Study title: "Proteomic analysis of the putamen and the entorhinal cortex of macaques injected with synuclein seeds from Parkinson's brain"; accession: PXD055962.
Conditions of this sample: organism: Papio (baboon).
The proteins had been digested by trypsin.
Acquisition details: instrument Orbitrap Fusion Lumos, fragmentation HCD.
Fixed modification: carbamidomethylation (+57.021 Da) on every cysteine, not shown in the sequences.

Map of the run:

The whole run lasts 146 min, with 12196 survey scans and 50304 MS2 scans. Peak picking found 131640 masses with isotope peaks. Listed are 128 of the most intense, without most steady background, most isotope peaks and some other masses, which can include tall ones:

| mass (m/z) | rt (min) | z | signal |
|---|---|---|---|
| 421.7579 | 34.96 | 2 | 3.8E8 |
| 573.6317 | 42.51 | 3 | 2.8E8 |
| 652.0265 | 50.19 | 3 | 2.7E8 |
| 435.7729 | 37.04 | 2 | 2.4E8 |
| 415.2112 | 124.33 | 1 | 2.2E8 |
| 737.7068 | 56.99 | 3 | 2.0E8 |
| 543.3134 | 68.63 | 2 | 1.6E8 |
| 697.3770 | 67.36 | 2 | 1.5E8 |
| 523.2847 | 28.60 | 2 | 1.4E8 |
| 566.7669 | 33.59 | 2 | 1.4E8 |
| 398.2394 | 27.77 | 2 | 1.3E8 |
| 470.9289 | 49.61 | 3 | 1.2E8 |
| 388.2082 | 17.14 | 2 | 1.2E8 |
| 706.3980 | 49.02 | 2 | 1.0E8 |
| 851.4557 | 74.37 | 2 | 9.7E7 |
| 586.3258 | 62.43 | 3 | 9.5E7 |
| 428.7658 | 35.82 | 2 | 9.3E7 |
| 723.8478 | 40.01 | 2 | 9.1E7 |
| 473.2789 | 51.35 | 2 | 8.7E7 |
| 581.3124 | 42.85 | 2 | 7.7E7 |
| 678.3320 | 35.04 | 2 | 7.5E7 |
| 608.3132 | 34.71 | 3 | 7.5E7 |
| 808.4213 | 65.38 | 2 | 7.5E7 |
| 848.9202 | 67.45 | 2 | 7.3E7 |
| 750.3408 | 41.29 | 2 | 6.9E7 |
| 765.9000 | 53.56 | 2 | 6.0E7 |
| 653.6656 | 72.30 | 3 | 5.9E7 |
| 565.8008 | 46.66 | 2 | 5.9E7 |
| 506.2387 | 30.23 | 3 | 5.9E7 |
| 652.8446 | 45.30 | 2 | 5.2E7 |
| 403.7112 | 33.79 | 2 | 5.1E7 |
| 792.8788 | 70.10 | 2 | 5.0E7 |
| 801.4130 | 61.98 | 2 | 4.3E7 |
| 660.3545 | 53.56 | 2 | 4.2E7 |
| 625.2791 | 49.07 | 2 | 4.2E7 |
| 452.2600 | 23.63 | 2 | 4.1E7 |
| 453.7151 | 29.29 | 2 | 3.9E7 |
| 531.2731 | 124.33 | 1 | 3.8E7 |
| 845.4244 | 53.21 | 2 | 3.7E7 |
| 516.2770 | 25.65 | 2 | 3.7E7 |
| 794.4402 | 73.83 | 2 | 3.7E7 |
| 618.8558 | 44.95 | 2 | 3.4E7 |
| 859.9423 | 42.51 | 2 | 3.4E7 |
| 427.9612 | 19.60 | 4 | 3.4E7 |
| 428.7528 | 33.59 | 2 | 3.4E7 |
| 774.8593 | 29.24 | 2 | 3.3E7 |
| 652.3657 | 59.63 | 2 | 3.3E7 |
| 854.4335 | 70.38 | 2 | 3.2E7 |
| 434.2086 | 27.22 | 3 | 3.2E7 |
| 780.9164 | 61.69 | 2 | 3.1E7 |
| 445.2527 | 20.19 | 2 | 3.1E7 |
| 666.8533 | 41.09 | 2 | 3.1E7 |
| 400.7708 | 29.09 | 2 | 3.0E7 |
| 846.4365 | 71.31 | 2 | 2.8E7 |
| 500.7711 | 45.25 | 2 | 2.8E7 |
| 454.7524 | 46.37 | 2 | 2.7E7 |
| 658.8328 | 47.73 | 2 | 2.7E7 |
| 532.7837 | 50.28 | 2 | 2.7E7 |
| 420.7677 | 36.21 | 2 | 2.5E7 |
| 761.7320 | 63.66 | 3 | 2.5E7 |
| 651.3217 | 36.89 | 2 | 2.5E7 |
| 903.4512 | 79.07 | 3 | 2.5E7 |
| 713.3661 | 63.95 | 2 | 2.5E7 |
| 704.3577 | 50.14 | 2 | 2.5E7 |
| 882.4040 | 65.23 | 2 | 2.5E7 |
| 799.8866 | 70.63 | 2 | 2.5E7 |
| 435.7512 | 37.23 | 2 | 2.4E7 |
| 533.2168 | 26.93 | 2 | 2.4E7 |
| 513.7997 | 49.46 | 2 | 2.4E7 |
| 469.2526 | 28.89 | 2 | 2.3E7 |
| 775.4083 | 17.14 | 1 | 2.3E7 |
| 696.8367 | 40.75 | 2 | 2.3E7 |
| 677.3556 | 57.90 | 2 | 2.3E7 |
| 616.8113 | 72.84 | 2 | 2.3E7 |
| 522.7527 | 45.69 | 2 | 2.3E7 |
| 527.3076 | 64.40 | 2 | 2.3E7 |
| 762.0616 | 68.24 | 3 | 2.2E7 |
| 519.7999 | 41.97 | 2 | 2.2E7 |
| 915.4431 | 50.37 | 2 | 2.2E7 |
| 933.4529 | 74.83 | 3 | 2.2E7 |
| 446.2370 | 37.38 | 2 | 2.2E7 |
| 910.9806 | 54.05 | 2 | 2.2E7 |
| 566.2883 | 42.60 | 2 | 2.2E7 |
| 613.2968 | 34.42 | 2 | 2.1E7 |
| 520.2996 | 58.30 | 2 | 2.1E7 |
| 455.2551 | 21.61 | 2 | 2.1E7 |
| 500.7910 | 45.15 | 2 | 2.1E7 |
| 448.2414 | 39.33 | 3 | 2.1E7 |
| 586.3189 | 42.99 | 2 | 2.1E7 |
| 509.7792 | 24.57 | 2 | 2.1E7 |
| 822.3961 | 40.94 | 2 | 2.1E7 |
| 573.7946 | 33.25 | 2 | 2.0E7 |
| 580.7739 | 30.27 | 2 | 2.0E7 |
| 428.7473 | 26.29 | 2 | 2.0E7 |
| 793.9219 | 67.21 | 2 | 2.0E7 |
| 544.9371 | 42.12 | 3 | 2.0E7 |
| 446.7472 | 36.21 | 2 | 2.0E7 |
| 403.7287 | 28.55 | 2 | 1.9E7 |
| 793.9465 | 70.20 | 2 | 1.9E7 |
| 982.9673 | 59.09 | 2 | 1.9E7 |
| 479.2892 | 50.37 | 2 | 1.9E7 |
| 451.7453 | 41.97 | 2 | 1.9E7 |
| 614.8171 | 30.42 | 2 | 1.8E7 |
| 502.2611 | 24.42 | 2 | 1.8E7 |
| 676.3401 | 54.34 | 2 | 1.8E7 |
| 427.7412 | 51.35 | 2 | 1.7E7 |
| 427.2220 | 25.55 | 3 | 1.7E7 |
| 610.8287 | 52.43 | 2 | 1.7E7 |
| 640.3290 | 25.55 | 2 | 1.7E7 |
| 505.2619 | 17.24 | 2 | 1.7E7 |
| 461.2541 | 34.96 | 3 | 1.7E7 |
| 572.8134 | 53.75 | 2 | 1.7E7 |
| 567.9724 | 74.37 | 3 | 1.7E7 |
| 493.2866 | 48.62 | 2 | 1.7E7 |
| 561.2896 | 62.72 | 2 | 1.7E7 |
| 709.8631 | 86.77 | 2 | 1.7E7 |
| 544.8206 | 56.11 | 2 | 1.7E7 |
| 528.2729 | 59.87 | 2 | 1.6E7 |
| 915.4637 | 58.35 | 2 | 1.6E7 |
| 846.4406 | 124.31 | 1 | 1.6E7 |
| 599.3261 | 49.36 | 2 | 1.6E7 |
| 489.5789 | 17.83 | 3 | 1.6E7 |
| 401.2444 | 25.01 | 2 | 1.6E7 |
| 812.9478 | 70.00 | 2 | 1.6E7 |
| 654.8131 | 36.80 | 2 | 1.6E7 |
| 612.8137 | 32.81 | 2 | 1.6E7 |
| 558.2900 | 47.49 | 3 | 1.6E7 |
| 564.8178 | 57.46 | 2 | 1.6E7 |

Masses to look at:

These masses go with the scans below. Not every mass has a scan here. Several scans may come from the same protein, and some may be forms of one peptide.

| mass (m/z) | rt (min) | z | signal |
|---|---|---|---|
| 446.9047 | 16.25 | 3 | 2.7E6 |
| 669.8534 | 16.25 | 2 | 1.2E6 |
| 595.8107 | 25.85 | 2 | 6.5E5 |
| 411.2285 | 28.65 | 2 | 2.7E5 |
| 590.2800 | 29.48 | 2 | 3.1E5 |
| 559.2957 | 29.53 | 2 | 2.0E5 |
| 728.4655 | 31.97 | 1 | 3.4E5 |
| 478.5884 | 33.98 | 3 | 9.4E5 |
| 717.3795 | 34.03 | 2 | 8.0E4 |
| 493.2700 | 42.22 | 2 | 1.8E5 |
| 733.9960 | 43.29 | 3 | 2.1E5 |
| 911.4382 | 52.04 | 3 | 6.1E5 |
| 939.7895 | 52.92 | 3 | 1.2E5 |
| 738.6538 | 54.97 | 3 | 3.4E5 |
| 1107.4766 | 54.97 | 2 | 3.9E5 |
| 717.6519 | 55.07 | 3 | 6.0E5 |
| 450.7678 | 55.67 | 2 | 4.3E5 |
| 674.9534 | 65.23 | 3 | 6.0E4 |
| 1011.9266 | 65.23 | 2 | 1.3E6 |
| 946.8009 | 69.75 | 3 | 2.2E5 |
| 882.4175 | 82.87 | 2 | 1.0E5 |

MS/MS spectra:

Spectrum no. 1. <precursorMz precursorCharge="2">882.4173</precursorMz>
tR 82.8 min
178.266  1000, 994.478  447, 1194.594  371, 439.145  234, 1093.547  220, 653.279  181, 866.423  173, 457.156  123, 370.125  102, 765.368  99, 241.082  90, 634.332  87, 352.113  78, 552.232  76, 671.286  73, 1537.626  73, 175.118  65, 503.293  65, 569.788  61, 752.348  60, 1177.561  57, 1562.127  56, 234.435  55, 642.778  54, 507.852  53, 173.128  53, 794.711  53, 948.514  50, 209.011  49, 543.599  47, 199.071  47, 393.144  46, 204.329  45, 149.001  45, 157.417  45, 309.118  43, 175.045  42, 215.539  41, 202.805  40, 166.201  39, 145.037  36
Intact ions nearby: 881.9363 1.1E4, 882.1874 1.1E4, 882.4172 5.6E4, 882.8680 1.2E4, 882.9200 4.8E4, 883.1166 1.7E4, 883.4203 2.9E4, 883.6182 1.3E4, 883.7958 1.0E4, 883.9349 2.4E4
Ranked matches:
1. (pyro)-QEESITVQTMMNTLR (99%)
Protein: Secernin 1 (A0A096MSI2, Papio anubis)
Marked peaks:
175.118 → y1
503.293 → y4
634.332 → y5
765.368 → y6
866.423 → y7
994.478 → y8
1093.547 → y9
1194.594 → y10
241.082 → b2
370.125 → b3
457.156 → b4
671.286 → b6
1177.561 → y10-NH3
352.113 → b3-H2O
439.145 → b4-H2O
552.232 → b5-H2O
653.279 → b6-H2O
752.348 → b7-H2O

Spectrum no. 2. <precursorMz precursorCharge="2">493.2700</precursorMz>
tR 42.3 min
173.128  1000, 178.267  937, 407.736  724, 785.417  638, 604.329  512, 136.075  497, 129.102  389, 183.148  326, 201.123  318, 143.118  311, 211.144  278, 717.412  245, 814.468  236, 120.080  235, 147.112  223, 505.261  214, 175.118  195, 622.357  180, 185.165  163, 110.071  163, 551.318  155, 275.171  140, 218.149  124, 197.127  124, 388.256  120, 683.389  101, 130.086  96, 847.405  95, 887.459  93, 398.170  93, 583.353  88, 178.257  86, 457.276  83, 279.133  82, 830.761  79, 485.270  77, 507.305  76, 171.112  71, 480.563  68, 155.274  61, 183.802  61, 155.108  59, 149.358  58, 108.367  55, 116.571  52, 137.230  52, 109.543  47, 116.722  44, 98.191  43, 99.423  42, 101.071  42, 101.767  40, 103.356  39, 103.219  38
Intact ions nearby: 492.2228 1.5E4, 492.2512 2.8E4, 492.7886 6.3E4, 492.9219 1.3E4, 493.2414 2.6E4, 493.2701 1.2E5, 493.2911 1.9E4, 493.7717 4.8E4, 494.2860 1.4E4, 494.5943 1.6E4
Ranked matches:
1. SLYAYIQK (99%)
Protein: Receptor-type tyrosine-protein phosphatase S (PTPRS, A0A2I3LET0, Papio anubis)
Marked peaks:
147.112 → y1
275.171 → y2
388.256 → y3
551.318 → y4
622.357 → y5
785.417 → y6
201.123 → b2
129.102 → y1-H2O
130.086 → y1-NH3
173.128 → a2
398.170 → YAY internal
101.071 → Q immonium
136.075 → Y immonium

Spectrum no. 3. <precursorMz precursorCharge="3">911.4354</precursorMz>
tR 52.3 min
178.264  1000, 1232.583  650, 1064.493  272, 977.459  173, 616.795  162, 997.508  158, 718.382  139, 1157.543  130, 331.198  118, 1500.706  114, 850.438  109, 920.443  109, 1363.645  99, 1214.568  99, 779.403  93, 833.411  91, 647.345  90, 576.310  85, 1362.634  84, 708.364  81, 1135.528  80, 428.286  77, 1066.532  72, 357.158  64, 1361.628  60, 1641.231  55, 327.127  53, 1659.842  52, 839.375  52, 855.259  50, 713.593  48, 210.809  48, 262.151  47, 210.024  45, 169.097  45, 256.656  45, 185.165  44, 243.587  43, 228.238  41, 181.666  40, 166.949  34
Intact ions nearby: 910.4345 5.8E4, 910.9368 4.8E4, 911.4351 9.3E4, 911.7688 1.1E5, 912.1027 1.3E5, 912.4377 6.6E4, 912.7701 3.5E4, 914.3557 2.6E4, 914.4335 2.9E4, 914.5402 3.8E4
Ranked matches:
1. LASGEHIAAFCLTEPASGSDAASVQSR (99%)
Protein: Complex I assembly factor ACAD9, mitochondrial (ACAD9, A0A096N6M0, Papio anubis)
Marked peaks:
262.151 → y2
576.310 → y5
647.345 → y6
718.382 → y7
833.411 → y8
920.443 → y9
977.459 → y10
1064.493 → y11
1135.528 → y12
1232.583 → y13
616.795 → y13++
1361.628 → y14
708.364 → b7
779.403 → b8
850.438 → b9
997.508 → b10
1157.543 → b11
1500.706 → b14
1214.568 → y13-H2O
169.097 → PA internal
1362.634 → y14 iso1
1363.645 → y14 iso2

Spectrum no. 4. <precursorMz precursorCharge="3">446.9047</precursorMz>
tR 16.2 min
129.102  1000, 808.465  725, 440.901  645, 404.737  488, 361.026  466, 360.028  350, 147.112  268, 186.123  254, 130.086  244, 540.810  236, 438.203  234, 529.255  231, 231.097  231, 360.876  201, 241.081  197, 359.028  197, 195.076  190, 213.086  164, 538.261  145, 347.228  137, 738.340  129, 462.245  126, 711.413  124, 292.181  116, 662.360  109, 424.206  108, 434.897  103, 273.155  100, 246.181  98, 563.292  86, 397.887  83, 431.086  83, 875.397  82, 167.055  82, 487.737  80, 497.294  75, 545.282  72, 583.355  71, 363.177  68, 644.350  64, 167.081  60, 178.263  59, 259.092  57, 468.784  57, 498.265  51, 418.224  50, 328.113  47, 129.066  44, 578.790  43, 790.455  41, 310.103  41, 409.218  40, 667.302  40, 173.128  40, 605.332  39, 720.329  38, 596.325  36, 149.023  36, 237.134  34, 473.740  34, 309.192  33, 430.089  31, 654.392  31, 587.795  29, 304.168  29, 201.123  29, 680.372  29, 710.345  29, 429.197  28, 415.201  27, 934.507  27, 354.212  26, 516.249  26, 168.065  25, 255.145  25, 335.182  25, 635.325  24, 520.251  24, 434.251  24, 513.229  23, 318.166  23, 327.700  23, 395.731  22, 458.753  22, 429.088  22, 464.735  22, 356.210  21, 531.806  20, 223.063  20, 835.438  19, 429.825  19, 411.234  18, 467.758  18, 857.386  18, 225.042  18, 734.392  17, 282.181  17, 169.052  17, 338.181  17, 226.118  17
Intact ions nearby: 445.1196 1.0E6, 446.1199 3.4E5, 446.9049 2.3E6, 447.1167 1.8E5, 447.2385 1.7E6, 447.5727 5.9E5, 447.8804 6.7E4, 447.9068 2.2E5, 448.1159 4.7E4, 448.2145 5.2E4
Ranked matches:
1. EESGKPGAHVTVK (99%)
Protein: Heterogeneous nuclear ribonucleoproteins A2/B1 (HNRNPA2B1, A0A2I3M8I3, Papio anubis)
Marked peaks:
147.112 → y1
246.181 → y2
347.228 → y3
583.355 → y5
292.181 → y5++
654.392 → y6
327.700 → y6++
711.413 → y7
356.210 → y7++
808.465 → y8
404.737 → y8++
468.784 → y9++
497.294 → y10++
540.810 → y11++
360.876 → y11+++
605.332 → y12++
259.092 → b2
129.102 → y1-H2O
130.086 → y1-NH3
790.455 → y8-H2O
395.731 → y8-H2O++
531.806 → y11-H2O++
596.325 → y12-H2O++
241.081 → b2-H2O
328.113 → b3-H2O
513.229 → b5-H2O
667.302 → b7-H2O
738.340 → b8-H2O
875.397 → b9-H2O
438.203 → b9-H2O++
487.737 → b10-H2O++
538.261 → b11-H2O++
587.795 → b12-H2O++
231.097 → a2
440.901 → precursor-H2O+++
129.066 → GA internal
173.128 → VT-CO internal
186.123 → GK internal
201.123 → VT internal
226.118 → PGA internal
237.134 → HV internal
255.145 → SGK-H2O internal
273.155 → SGK internal
338.181 → HVT internal
354.212 → KPGA internal
363.177 → PGAH internal
409.218 → AHVT internal
462.245 → PGAHV internal
563.292 → PGAHVT internal

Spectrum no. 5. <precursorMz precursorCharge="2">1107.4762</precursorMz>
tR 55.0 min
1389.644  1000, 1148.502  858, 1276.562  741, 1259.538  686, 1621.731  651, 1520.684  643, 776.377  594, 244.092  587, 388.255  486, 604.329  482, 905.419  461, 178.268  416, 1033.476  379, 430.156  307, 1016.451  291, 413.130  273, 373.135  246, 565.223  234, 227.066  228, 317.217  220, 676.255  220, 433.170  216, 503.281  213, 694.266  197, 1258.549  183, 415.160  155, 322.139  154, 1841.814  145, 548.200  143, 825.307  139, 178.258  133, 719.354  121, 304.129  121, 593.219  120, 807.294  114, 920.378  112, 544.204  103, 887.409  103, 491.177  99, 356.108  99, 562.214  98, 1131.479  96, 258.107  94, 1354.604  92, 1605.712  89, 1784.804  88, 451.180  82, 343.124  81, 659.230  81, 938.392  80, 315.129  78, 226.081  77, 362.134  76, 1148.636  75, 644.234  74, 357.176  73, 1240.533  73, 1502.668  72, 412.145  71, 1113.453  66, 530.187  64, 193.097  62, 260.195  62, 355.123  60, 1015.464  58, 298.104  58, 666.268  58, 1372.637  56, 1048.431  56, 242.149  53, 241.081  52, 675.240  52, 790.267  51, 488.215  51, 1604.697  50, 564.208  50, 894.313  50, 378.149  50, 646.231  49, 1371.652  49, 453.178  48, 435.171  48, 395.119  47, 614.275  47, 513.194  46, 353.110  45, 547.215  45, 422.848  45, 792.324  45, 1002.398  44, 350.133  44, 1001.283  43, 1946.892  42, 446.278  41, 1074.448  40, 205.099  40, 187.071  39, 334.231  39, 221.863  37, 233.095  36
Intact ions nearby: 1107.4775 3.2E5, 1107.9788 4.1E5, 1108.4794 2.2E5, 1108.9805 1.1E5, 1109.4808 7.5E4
Ranked matches:
1. DQEGYTMLQDQEGDTDAGLK (99%)
Protein: Microtubule-associated protein (MAPT, A0A2I3LT85, Papio anubis)
Marked peaks:
260.195 → y2
317.217 → y3
388.255 → y4
503.281 → y5
604.329 → y6
719.354 → y7
776.377 → y8
905.419 → y9
1033.476 → y10
1148.502 → y11
1276.562 → y12
1389.644 → y13
1520.684 → y14
1621.731 → y15
1784.804 → y16
1841.814 → y17
244.092 → b2
373.135 → b3
430.156 → b4
593.219 → b5
694.266 → b6
825.307 → b7
938.392 → b8
887.409 → y9-H2O
1015.464 → y10-H2O
1016.451 → y10-NH3
1131.479 → y11-NH3
1258.549 → y12-H2O
1259.538 → y12-NH3
1502.668 → y14-H2O
1604.697 → y15-NH3
226.081 → b2-H2O
227.066 → b2-NH3
355.123 → b3-H2O
356.108 → b3-NH3
412.145 → b4-H2O
413.130 → b4-NH3
676.255 → b6-H2O
807.294 → b7-H2O
920.378 → b8-H2O
1048.431 → b9-H2O
565.223 → a5
666.268 → a6
187.071 → EG internal
205.099 → TM-CO internal
233.095 → TM internal
242.149 → LQ internal
258.107 → QE internal
304.129 → GYT-H2O internal
315.129 → QEG internal
322.139 → GYT internal
350.133 → EGY internal
357.176 → LQD internal
451.180 → EGYT internal
453.178 → GYTM internal
488.215 → MLQD internal
1605.712 → y15-NH3 iso1

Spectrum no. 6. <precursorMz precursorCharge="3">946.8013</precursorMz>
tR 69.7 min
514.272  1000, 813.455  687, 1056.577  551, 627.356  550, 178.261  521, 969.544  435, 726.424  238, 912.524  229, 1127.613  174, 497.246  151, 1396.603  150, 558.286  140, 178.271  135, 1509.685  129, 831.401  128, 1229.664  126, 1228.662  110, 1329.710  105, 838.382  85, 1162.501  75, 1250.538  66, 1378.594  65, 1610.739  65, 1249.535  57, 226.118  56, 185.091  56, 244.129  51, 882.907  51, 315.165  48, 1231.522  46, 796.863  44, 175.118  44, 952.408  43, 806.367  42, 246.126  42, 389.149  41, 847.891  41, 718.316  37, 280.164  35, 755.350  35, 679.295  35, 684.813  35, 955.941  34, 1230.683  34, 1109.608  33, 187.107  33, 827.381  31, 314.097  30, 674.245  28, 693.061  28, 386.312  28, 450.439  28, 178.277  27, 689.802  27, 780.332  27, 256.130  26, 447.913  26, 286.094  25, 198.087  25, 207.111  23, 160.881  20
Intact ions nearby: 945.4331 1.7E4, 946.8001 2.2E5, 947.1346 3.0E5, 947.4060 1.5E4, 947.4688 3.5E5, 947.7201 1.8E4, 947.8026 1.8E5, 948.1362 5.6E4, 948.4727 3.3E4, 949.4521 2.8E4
Ranked matches:
1. DKASGVCIDSESFLTTASGVSVLPQNR (99%)
Protein: Secernin 1 (A0A096MSI2, Papio anubis)
Marked peaks:
175.118 → y1
514.272 → y4
627.356 → y5
726.424 → y6
813.455 → y7
912.524 → y8
969.544 → y9
1056.577 → y10
1127.613 → y11
1228.662 → y12
1329.710 → y13
244.129 → b2
315.165 → b3
558.286 → b6
718.316 → b7
831.401 → b8
1162.501 → b11
1249.535 → b12
1396.603 → b13
1509.685 → b14
755.350 → b14++
1610.739 → b15
497.246 → y4-NH3
1109.608 → y11-H2O
226.118 → b2-H2O
1231.522 → b12-H2O
1378.594 → b13-H2O
689.802 → b13-H2O++
796.863 → b15-H2O++
882.907 → b17-H2O++
187.107 → VS internal
389.149 → CID internal
1229.664 → y12 iso1
1250.538 → b12 iso1

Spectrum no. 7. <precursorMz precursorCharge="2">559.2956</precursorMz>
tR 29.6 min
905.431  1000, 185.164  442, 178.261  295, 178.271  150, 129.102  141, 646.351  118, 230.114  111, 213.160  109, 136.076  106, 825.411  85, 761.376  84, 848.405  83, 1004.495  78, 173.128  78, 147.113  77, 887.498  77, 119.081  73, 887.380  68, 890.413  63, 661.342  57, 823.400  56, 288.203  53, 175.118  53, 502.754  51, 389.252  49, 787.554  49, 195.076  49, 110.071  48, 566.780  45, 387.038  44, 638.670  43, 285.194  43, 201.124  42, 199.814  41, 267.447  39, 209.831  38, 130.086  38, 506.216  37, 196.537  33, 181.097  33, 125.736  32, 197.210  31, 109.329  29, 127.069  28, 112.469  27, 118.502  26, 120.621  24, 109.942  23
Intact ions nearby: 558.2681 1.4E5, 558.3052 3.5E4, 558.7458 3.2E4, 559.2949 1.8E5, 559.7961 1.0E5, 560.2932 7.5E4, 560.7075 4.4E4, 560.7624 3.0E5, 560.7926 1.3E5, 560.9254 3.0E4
Ranked matches:
1. LVGSDQETLR (99%)
Protein: Mitochondrial adenyl nucleotide antiporter SLC25A25 (SLC25A25, A0A2I3N1G5, Papio anubis)
Marked peaks:
175.118 → y1
288.203 → y2
389.252 → y3
646.351 → y5
761.376 → y6
848.405 → y7
905.431 → y8
1004.495 → y9
502.754 → y9++
213.160 → b2
185.164 → a2

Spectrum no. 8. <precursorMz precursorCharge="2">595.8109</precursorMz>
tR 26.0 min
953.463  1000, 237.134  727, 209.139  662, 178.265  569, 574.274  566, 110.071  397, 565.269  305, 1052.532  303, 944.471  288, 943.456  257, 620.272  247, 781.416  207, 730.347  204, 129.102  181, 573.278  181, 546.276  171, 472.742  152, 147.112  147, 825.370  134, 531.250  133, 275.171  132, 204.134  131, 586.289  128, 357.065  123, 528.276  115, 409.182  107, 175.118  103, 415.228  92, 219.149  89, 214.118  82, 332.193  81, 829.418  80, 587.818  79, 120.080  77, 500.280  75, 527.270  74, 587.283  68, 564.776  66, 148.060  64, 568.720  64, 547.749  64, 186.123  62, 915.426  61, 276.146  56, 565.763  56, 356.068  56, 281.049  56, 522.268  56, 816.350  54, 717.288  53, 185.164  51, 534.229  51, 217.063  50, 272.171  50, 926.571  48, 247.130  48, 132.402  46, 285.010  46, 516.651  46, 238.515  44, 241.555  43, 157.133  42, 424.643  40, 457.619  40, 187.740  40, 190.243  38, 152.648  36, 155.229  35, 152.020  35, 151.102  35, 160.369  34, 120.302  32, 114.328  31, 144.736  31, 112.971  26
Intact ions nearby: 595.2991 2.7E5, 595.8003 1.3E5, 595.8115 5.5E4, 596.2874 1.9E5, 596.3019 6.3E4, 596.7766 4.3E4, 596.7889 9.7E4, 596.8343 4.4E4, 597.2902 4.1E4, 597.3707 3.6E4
Ranked matches: no peptide assigned

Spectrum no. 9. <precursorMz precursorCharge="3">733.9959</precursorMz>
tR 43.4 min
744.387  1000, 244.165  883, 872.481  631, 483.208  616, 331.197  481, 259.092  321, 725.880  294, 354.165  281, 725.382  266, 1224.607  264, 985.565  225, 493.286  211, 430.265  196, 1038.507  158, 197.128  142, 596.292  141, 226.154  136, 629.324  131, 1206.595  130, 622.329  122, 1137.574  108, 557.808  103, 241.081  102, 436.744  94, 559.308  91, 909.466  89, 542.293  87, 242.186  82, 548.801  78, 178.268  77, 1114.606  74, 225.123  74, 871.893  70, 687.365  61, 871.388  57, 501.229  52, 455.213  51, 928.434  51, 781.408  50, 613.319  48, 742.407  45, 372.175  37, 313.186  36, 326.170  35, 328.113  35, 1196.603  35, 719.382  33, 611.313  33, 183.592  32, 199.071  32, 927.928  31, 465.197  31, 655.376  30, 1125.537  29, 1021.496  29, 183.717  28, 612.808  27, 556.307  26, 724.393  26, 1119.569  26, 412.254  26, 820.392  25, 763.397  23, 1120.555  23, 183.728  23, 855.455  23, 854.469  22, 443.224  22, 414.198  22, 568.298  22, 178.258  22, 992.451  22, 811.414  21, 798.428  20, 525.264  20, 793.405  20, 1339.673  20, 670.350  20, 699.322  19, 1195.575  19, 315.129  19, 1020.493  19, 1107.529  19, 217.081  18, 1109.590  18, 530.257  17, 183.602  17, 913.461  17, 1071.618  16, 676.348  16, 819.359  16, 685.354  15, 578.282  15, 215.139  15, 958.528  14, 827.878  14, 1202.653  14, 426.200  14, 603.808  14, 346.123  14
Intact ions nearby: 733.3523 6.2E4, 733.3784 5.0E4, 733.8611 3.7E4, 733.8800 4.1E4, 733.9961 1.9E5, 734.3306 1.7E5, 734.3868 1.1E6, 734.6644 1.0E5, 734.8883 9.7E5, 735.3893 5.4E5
Ranked matches:
1. DTELSQESDFKEN(deam)GITEEK (50%)
Protein: A kinase-anchoring proteins AKAP-5 and AKAP-12 calmodulin (CaM)-binding domain-containing protein (A0A8I5MYZ9, Papio anubis), if the peptide is right
Marked peaks:
676.348 → y6
1195.575 → y10
699.322 → y12++
827.878 → y14++
871.388 → y15++
927.928 → y16++
992.451 → y17++
217.081 → b2
346.123 → b3
819.359 → y14-NH3++
199.071 → b2-H2O
328.113 → b3-H2O
871.893 → y15++ iso1
928.434 → y16++ iso1

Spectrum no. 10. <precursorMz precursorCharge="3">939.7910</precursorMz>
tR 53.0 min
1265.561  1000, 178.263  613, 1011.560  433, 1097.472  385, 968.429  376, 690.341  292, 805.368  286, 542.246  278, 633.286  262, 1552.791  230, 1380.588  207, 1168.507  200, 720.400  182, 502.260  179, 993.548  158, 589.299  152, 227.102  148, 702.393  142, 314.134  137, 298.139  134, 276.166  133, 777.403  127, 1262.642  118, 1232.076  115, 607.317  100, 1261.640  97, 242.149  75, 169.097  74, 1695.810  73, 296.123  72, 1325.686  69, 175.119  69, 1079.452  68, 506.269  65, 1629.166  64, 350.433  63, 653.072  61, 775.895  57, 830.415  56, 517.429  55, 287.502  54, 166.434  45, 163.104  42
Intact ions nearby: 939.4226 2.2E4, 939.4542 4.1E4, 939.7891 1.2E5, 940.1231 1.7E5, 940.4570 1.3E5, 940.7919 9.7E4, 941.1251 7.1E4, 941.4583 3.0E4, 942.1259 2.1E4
Ranked matches:
1. YKPSHLATLPESLDPAEYDTSPETR (99%)
Protein: NADH dehydrogenase [ubiquinone] 1 beta subcomplex subunit 4 (NDUFB4, A0A096NXW1, Papio anubis)
Marked peaks:
175.119 → y1
276.166 → y2
502.260 → y4
690.341 → y6
805.368 → y7
968.429 → y8
1097.472 → y9
1168.507 → y10
1265.561 → y11
633.286 → y11++
1380.588 → y12
1011.560 → b9
1552.791 → b14
1079.452 → y9-H2O
993.548 → b9-H2O
169.097 → PA internal
227.102 → PE internal
296.123 → PES-H2O internal
298.139 → PAE internal
314.134 → PES internal
506.269 → PSHLA internal
542.246 → PESLD internal
607.317 → PSHLAT internal

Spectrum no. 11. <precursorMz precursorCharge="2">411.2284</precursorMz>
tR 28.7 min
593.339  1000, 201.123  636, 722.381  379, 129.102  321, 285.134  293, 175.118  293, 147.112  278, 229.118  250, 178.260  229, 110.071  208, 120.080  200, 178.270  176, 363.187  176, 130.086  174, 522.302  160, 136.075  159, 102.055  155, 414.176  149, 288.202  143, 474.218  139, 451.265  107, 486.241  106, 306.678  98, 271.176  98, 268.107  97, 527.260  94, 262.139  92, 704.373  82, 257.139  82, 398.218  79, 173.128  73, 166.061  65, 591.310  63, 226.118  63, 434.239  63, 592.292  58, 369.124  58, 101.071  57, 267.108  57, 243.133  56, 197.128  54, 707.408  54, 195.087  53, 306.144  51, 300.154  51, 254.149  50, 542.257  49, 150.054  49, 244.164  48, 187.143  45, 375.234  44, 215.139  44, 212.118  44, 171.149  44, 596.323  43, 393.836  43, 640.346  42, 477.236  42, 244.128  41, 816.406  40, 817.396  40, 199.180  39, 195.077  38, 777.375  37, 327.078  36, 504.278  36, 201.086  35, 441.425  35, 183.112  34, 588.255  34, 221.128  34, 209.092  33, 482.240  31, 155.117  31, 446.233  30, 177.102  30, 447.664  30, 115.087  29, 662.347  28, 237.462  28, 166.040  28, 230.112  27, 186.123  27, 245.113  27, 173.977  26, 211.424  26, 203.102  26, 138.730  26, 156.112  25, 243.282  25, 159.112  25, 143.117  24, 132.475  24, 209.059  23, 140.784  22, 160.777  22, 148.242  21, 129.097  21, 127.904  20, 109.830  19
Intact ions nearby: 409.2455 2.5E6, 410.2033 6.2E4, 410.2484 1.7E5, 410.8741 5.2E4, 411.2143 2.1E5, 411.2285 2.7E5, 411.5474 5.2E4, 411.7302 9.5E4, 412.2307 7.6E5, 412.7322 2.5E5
Ranked matches:
1. VEAAYLR (99%)
Protein: Glutathione hydrolase (GGT7, A0A096NUR6, Papio anubis)
Marked peaks:
175.118 → y1
288.202 → y2
451.265 → y3
522.302 → y4
593.339 → y5
722.381 → y6
229.118 → b2
300.154 → b3
271.176 → y2-NH3
434.239 → y3-NH3
704.373 → y6-H2O
201.123 → a2
306.144 → AAY internal
102.055 → E immonium
136.075 → Y immonium
Probably mixed in: VDKLDASESLR, charge 3, m/z 411.55; its peaks: y3 375.234, y4 504.278, y5 591.310, y6 662.347, y7 777.375

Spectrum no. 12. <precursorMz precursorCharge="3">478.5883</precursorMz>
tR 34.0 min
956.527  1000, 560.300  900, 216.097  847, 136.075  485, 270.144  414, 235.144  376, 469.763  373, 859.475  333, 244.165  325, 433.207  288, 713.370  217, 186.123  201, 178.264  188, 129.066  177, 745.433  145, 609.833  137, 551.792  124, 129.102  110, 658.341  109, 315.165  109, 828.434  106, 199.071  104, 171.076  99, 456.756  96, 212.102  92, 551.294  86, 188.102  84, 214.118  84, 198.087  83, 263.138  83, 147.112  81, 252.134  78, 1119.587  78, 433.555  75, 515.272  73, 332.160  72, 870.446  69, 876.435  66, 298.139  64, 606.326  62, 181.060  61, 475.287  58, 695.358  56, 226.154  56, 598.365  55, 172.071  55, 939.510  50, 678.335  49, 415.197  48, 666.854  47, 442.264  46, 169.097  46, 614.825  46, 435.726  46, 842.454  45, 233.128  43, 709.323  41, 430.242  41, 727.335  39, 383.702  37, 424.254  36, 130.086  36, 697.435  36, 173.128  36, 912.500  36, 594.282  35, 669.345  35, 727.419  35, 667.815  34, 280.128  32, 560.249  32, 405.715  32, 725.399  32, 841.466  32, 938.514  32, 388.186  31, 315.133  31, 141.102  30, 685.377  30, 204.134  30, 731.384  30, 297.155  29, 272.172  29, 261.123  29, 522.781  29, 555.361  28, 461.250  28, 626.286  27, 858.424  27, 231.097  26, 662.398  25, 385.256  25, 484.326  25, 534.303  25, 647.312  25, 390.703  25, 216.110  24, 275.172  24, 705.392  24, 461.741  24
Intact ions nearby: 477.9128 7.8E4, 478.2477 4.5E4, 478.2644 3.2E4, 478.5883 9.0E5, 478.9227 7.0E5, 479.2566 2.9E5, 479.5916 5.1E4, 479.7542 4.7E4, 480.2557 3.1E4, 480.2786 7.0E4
Ranked matches:
1. TNVYPNFRPTPK (99%)
Protein: NADH dehydrogenase [ubiquinone] 1 beta subcomplex subunit 4 (NDUFB4, A0A096NXW1, Papio anubis)
Marked peaks:
147.112 → y1
244.165 → y2
442.264 → y4
598.365 → y5
745.433 → y6
859.475 → y7
430.242 → y7++
956.527 → y8
1119.587 → y9
560.300 → y9++
609.833 → y10++
666.854 → y11++
216.097 → b2
315.165 → b3
129.102 → y1-H2O
130.086 → y1-NH3
226.154 → y2-H2O
424.254 → y4-H2O
727.419 → y6-H2O
841.466 → y7-H2O
842.454 → y7-NH3
938.514 → y8-H2O
939.510 → y8-NH3
469.763 → y8-H2O++
551.294 → y9-H2O++
551.792 → y9-NH3++
658.341 → y11-NH3++
198.087 → b2-H2O
199.071 → b2-NH3
297.155 → b3-H2O
298.139 → b3-NH3
188.102 → a2
186.123 → NV-CO internal
212.102 → PN internal
214.118 → NV internal
233.128 → YP-CO internal
235.144 → VY-CO internal
261.123 → YP internal
263.138 → VY internal
515.272 → PNFR internal
713.370 → PNFRPT internal
136.075 → Y immonium
Probably mixed in: RPGEEGTVMSLAGK, charge 3, m/z 477.91; its peaks: y2 204.134, y3 275.172, y5 475.287, y6 606.326, b6 626.286, y7 705.392, b7 727.335

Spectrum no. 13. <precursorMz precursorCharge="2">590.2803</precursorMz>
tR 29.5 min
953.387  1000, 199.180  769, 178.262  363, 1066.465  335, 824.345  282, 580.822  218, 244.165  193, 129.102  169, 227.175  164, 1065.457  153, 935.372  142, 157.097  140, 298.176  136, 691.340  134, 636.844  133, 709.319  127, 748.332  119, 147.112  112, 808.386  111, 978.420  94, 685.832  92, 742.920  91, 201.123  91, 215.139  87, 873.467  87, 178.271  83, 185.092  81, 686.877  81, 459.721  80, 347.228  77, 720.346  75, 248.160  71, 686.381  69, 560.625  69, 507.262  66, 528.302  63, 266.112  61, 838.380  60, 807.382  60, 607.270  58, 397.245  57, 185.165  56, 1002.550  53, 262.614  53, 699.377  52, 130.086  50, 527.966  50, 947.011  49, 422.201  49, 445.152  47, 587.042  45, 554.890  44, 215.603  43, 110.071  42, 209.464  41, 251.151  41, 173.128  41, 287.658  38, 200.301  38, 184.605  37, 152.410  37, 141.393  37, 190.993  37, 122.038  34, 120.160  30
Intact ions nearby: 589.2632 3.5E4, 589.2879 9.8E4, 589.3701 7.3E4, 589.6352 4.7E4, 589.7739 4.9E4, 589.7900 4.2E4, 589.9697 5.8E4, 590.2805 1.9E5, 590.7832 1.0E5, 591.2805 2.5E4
Ranked matches:
1. IIEDSDCSIK (99%)
Protein: A kinase-anchoring proteins AKAP-5 and AKAP-12 calmodulin (CaM)-binding domain-containing protein (A0A8I5MYZ9, Papio anubis)
Marked peaks:
147.112 → y1
347.228 → y3
507.262 → y4
709.319 → y6
824.345 → y7
953.387 → y8
1066.465 → y9
227.175 → b2
129.102 → y1-H2O
130.086 → y1-NH3
935.372 → y8-H2O
199.180 → a2
173.128 → SI-CO internal
201.123 → SI internal

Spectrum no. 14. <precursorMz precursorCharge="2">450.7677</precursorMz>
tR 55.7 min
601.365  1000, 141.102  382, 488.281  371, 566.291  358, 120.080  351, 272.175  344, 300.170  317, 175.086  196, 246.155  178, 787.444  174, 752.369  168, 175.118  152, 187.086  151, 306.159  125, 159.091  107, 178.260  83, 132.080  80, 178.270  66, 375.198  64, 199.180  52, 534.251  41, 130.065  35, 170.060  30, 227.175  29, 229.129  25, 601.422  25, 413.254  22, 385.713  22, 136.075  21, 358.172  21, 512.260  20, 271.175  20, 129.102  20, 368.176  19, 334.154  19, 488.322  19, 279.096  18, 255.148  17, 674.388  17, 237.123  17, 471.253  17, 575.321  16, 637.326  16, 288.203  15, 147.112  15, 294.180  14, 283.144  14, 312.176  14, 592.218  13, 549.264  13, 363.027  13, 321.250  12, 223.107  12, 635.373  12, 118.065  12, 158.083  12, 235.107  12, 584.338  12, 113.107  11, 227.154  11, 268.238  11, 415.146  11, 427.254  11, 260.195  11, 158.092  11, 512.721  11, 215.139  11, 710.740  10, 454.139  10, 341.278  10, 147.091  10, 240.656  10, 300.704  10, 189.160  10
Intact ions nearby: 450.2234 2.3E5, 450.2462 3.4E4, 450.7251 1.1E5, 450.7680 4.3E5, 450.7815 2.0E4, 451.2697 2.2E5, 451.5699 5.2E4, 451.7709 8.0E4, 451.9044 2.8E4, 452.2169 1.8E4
Ranked matches:
1. LWIIEAR (99%)
Protein: Synaptic Ras GTPase activating protein 1 (SYNGAP1, A0A2I3M6K6, Papio anubis)
Marked peaks:
175.118 → y1
246.155 → y2
375.198 → y3
488.281 → y4
601.365 → y5
787.444 → y6
300.170 → b2
413.254 → b3
158.092 → y1-NH3
229.129 → y2-NH3
358.172 → y3-NH3
471.253 → y4-NH3
584.338 → y5-NH3
385.713 → y6-NH3++
272.175 → a2
199.180 → II-CO internal
227.175 → II internal
427.254 → IIEA internal
159.091 → W immonium

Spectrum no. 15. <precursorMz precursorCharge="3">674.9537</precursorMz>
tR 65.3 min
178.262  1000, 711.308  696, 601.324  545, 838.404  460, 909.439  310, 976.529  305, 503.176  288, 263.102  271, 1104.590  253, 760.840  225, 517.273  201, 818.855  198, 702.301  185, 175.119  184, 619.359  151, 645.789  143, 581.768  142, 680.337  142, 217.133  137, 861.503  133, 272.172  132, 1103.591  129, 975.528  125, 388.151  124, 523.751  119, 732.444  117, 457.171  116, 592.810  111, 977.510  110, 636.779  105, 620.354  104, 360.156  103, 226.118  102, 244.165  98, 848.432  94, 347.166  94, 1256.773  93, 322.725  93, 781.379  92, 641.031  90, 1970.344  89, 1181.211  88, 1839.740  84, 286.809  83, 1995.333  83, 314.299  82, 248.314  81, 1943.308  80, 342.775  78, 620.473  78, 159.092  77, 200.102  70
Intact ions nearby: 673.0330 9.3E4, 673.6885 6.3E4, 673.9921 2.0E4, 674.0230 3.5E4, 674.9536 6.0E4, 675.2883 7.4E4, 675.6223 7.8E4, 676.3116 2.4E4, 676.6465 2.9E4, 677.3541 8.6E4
Ranked matches:
1. (pyro)-QEFDVMEDHAGTYGLGDR (99%)
Protein: Microtubule-associated protein (MAPT, A0A2I3LT85, Papio anubis)
Marked peaks:
175.119 → y1
347.166 → y3
517.273 → y5
680.337 → y6
781.379 → y7
838.404 → y8
909.439 → y9
523.751 → y10++
645.789 → y12++
711.308 → y13++
760.840 → y14++
388.151 → b3
503.176 → b4
636.779 → y12-H2O++
702.301 → y13-H2O++
360.156 → a3

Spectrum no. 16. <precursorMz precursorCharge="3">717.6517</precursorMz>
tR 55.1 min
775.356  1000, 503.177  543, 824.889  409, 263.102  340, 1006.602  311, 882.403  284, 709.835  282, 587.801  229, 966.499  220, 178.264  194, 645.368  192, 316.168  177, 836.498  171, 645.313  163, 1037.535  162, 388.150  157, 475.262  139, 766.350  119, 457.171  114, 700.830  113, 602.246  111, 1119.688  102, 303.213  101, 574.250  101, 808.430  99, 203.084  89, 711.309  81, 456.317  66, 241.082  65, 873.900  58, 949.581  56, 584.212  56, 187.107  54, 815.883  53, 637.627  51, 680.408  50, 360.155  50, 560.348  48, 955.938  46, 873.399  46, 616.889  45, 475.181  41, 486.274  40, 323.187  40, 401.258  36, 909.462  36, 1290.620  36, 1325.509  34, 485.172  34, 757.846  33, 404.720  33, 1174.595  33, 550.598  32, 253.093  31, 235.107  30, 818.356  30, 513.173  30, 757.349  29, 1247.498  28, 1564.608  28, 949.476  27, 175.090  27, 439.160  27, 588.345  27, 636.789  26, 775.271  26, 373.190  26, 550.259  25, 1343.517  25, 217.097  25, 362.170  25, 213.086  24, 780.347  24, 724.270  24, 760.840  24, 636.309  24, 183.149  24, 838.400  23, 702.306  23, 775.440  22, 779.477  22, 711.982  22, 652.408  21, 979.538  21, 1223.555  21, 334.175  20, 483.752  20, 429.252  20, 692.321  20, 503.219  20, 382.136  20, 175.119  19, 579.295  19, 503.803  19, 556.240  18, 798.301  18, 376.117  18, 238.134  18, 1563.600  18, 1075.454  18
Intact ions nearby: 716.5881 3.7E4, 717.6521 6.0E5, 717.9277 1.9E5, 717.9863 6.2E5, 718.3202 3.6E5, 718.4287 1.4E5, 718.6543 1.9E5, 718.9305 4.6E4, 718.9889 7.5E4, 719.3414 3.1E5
Against scan 15, the neutral mass is about 128.09 Da heavier. Shared peaks include scan 15's b3 and b4. Shifted by that mass: scan 15's y1 to 303.213 (y2 here), y3 to 475.262 (y4 here), y5 to 645.368 (y6 here), y6 to 808.430 (y7 here), y8 to 966.499 (y9 here).
Ranked matches:
1. (pyro)-QEFDVMEDHAGTYGLGDRK (99%)
Protein: Microtubule-associated protein (MAPT, A0A2I3LT85, Papio anubis)
Marked peaks:
303.213 → y2
475.262 → y4
238.134 → y4++
588.345 → y5
645.368 → y6
323.187 → y6++
808.430 → y7
404.720 → y7++
966.499 → y9
483.752 → y9++
1037.535 → y10
1174.595 → y11
587.801 → y11++
645.313 → y12++
709.835 → y13++
775.356 → y14++
824.889 → y15++
882.403 → y16++
955.938 → y17++
637.627 → y17+++
241.082 → b2
388.150 → b3
503.177 → b4
602.246 → b5
1343.517 → b12
1563.600 → b14
949.476 → y9-NH3
636.309 → y12-H2O++
700.830 → y13-H2O++
766.350 → y14-H2O++
815.883 → y15-H2O++
873.399 → y16-H2O++
1325.509 → b12-H2O
213.086 → a2
360.155 → a3
475.181 → a4
574.250 → a5
711.982 → precursor-NH3+++
235.107 → FD-CO internal
253.093 → DH internal
263.102 → FD internal
334.175 → YGL internal
362.170 → FDV internal
376.117 → MED internal
382.136 → EDH internal
513.173 → MEDH internal
873.900 → y16-H2O++ iso1
1564.608 → b14 iso1

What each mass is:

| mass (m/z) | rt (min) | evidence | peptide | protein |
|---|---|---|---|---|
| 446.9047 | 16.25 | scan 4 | EESGKPGAHVTVK | HNRNPA2B1 |
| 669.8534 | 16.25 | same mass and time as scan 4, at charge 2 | EESGKPGAHVTVK | HNRNPA2B1 |
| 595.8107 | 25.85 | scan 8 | unknown | - |
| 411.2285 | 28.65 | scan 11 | VEAAYLR | GGT7 |
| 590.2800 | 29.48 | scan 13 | IIEDSDCSIK | A kinase-anchoring proteins AKAP-5 and AKAP-12 calmodulin (CaM)-binding domain-containing protein (A0A8I5MYZ9) |
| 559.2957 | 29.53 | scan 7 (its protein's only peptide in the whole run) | LVGSDQETLR | SLC25A25 (rests on one peptide) |
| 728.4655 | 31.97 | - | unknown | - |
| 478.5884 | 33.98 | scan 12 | TNVYPNFRPTPK | NDUFB4 |
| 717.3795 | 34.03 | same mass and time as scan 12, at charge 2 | TNVYPNFRPTPK | NDUFB4 |
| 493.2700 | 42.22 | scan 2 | SLYAYIQK | PTPRS |
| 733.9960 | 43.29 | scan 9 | DTELSQESDFKEN(deam)GITEEK (only a guess) | A kinase-anchoring proteins AKAP-5 and AKAP-12 calmodulin (CaM)-binding domain-containing protein (A0A8I5MYZ9), if the peptide is right |
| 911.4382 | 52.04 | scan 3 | LASGEHIAAFCLTEPASGSDAASVQSR | ACAD9 |
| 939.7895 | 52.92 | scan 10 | YKPSHLATLPESLDPAEYDTSPETR | NDUFB4 |
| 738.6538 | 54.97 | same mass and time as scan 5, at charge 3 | DQEGYTMLQDQEGDTDAGLK | MAPT |
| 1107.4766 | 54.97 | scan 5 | DQEGYTMLQDQEGDTDAGLK | MAPT |
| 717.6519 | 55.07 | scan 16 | (pyro)-QEFDVMEDHAGTYGLGDRK | MAPT |
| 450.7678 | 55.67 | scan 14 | LWIIEAR | SYNGAP1 |
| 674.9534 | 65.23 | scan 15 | (pyro)-QEFDVMEDHAGTYGLGDR | MAPT |
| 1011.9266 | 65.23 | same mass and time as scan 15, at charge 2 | (pyro)-QEFDVMEDHAGTYGLGDR | MAPT |
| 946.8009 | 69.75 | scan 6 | DKASGVCIDSESFLTTASGVSVLPQNR | Secernin 1 (A0A096MSI2) |
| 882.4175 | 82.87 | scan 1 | (pyro)-QEESITVQTMMNTLR | Secernin 1 (A0A096MSI2) |

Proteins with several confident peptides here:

- Scans 1 and 6: 2 peptides of Secernin 1 (A0A096MSI2, Papio anubis). These scans cover residues 311-352 of its 480 residues.
- Scans 5, 15 and 16: 3 peptides of Microtubule-associated protein (MAPT, A0A2I3LT85, Papio anubis). These scans cover residues 6-44 of its 441 residues.
- Scans 10 and 12: 2 peptides of NADH dehydrogenase [ubiquinone] 1 beta subcomplex subunit 4 (NDUFB4, A0A096NXW1, Papio anubis). These scans cover residues 6-30 and 73-84 of its 128 residues.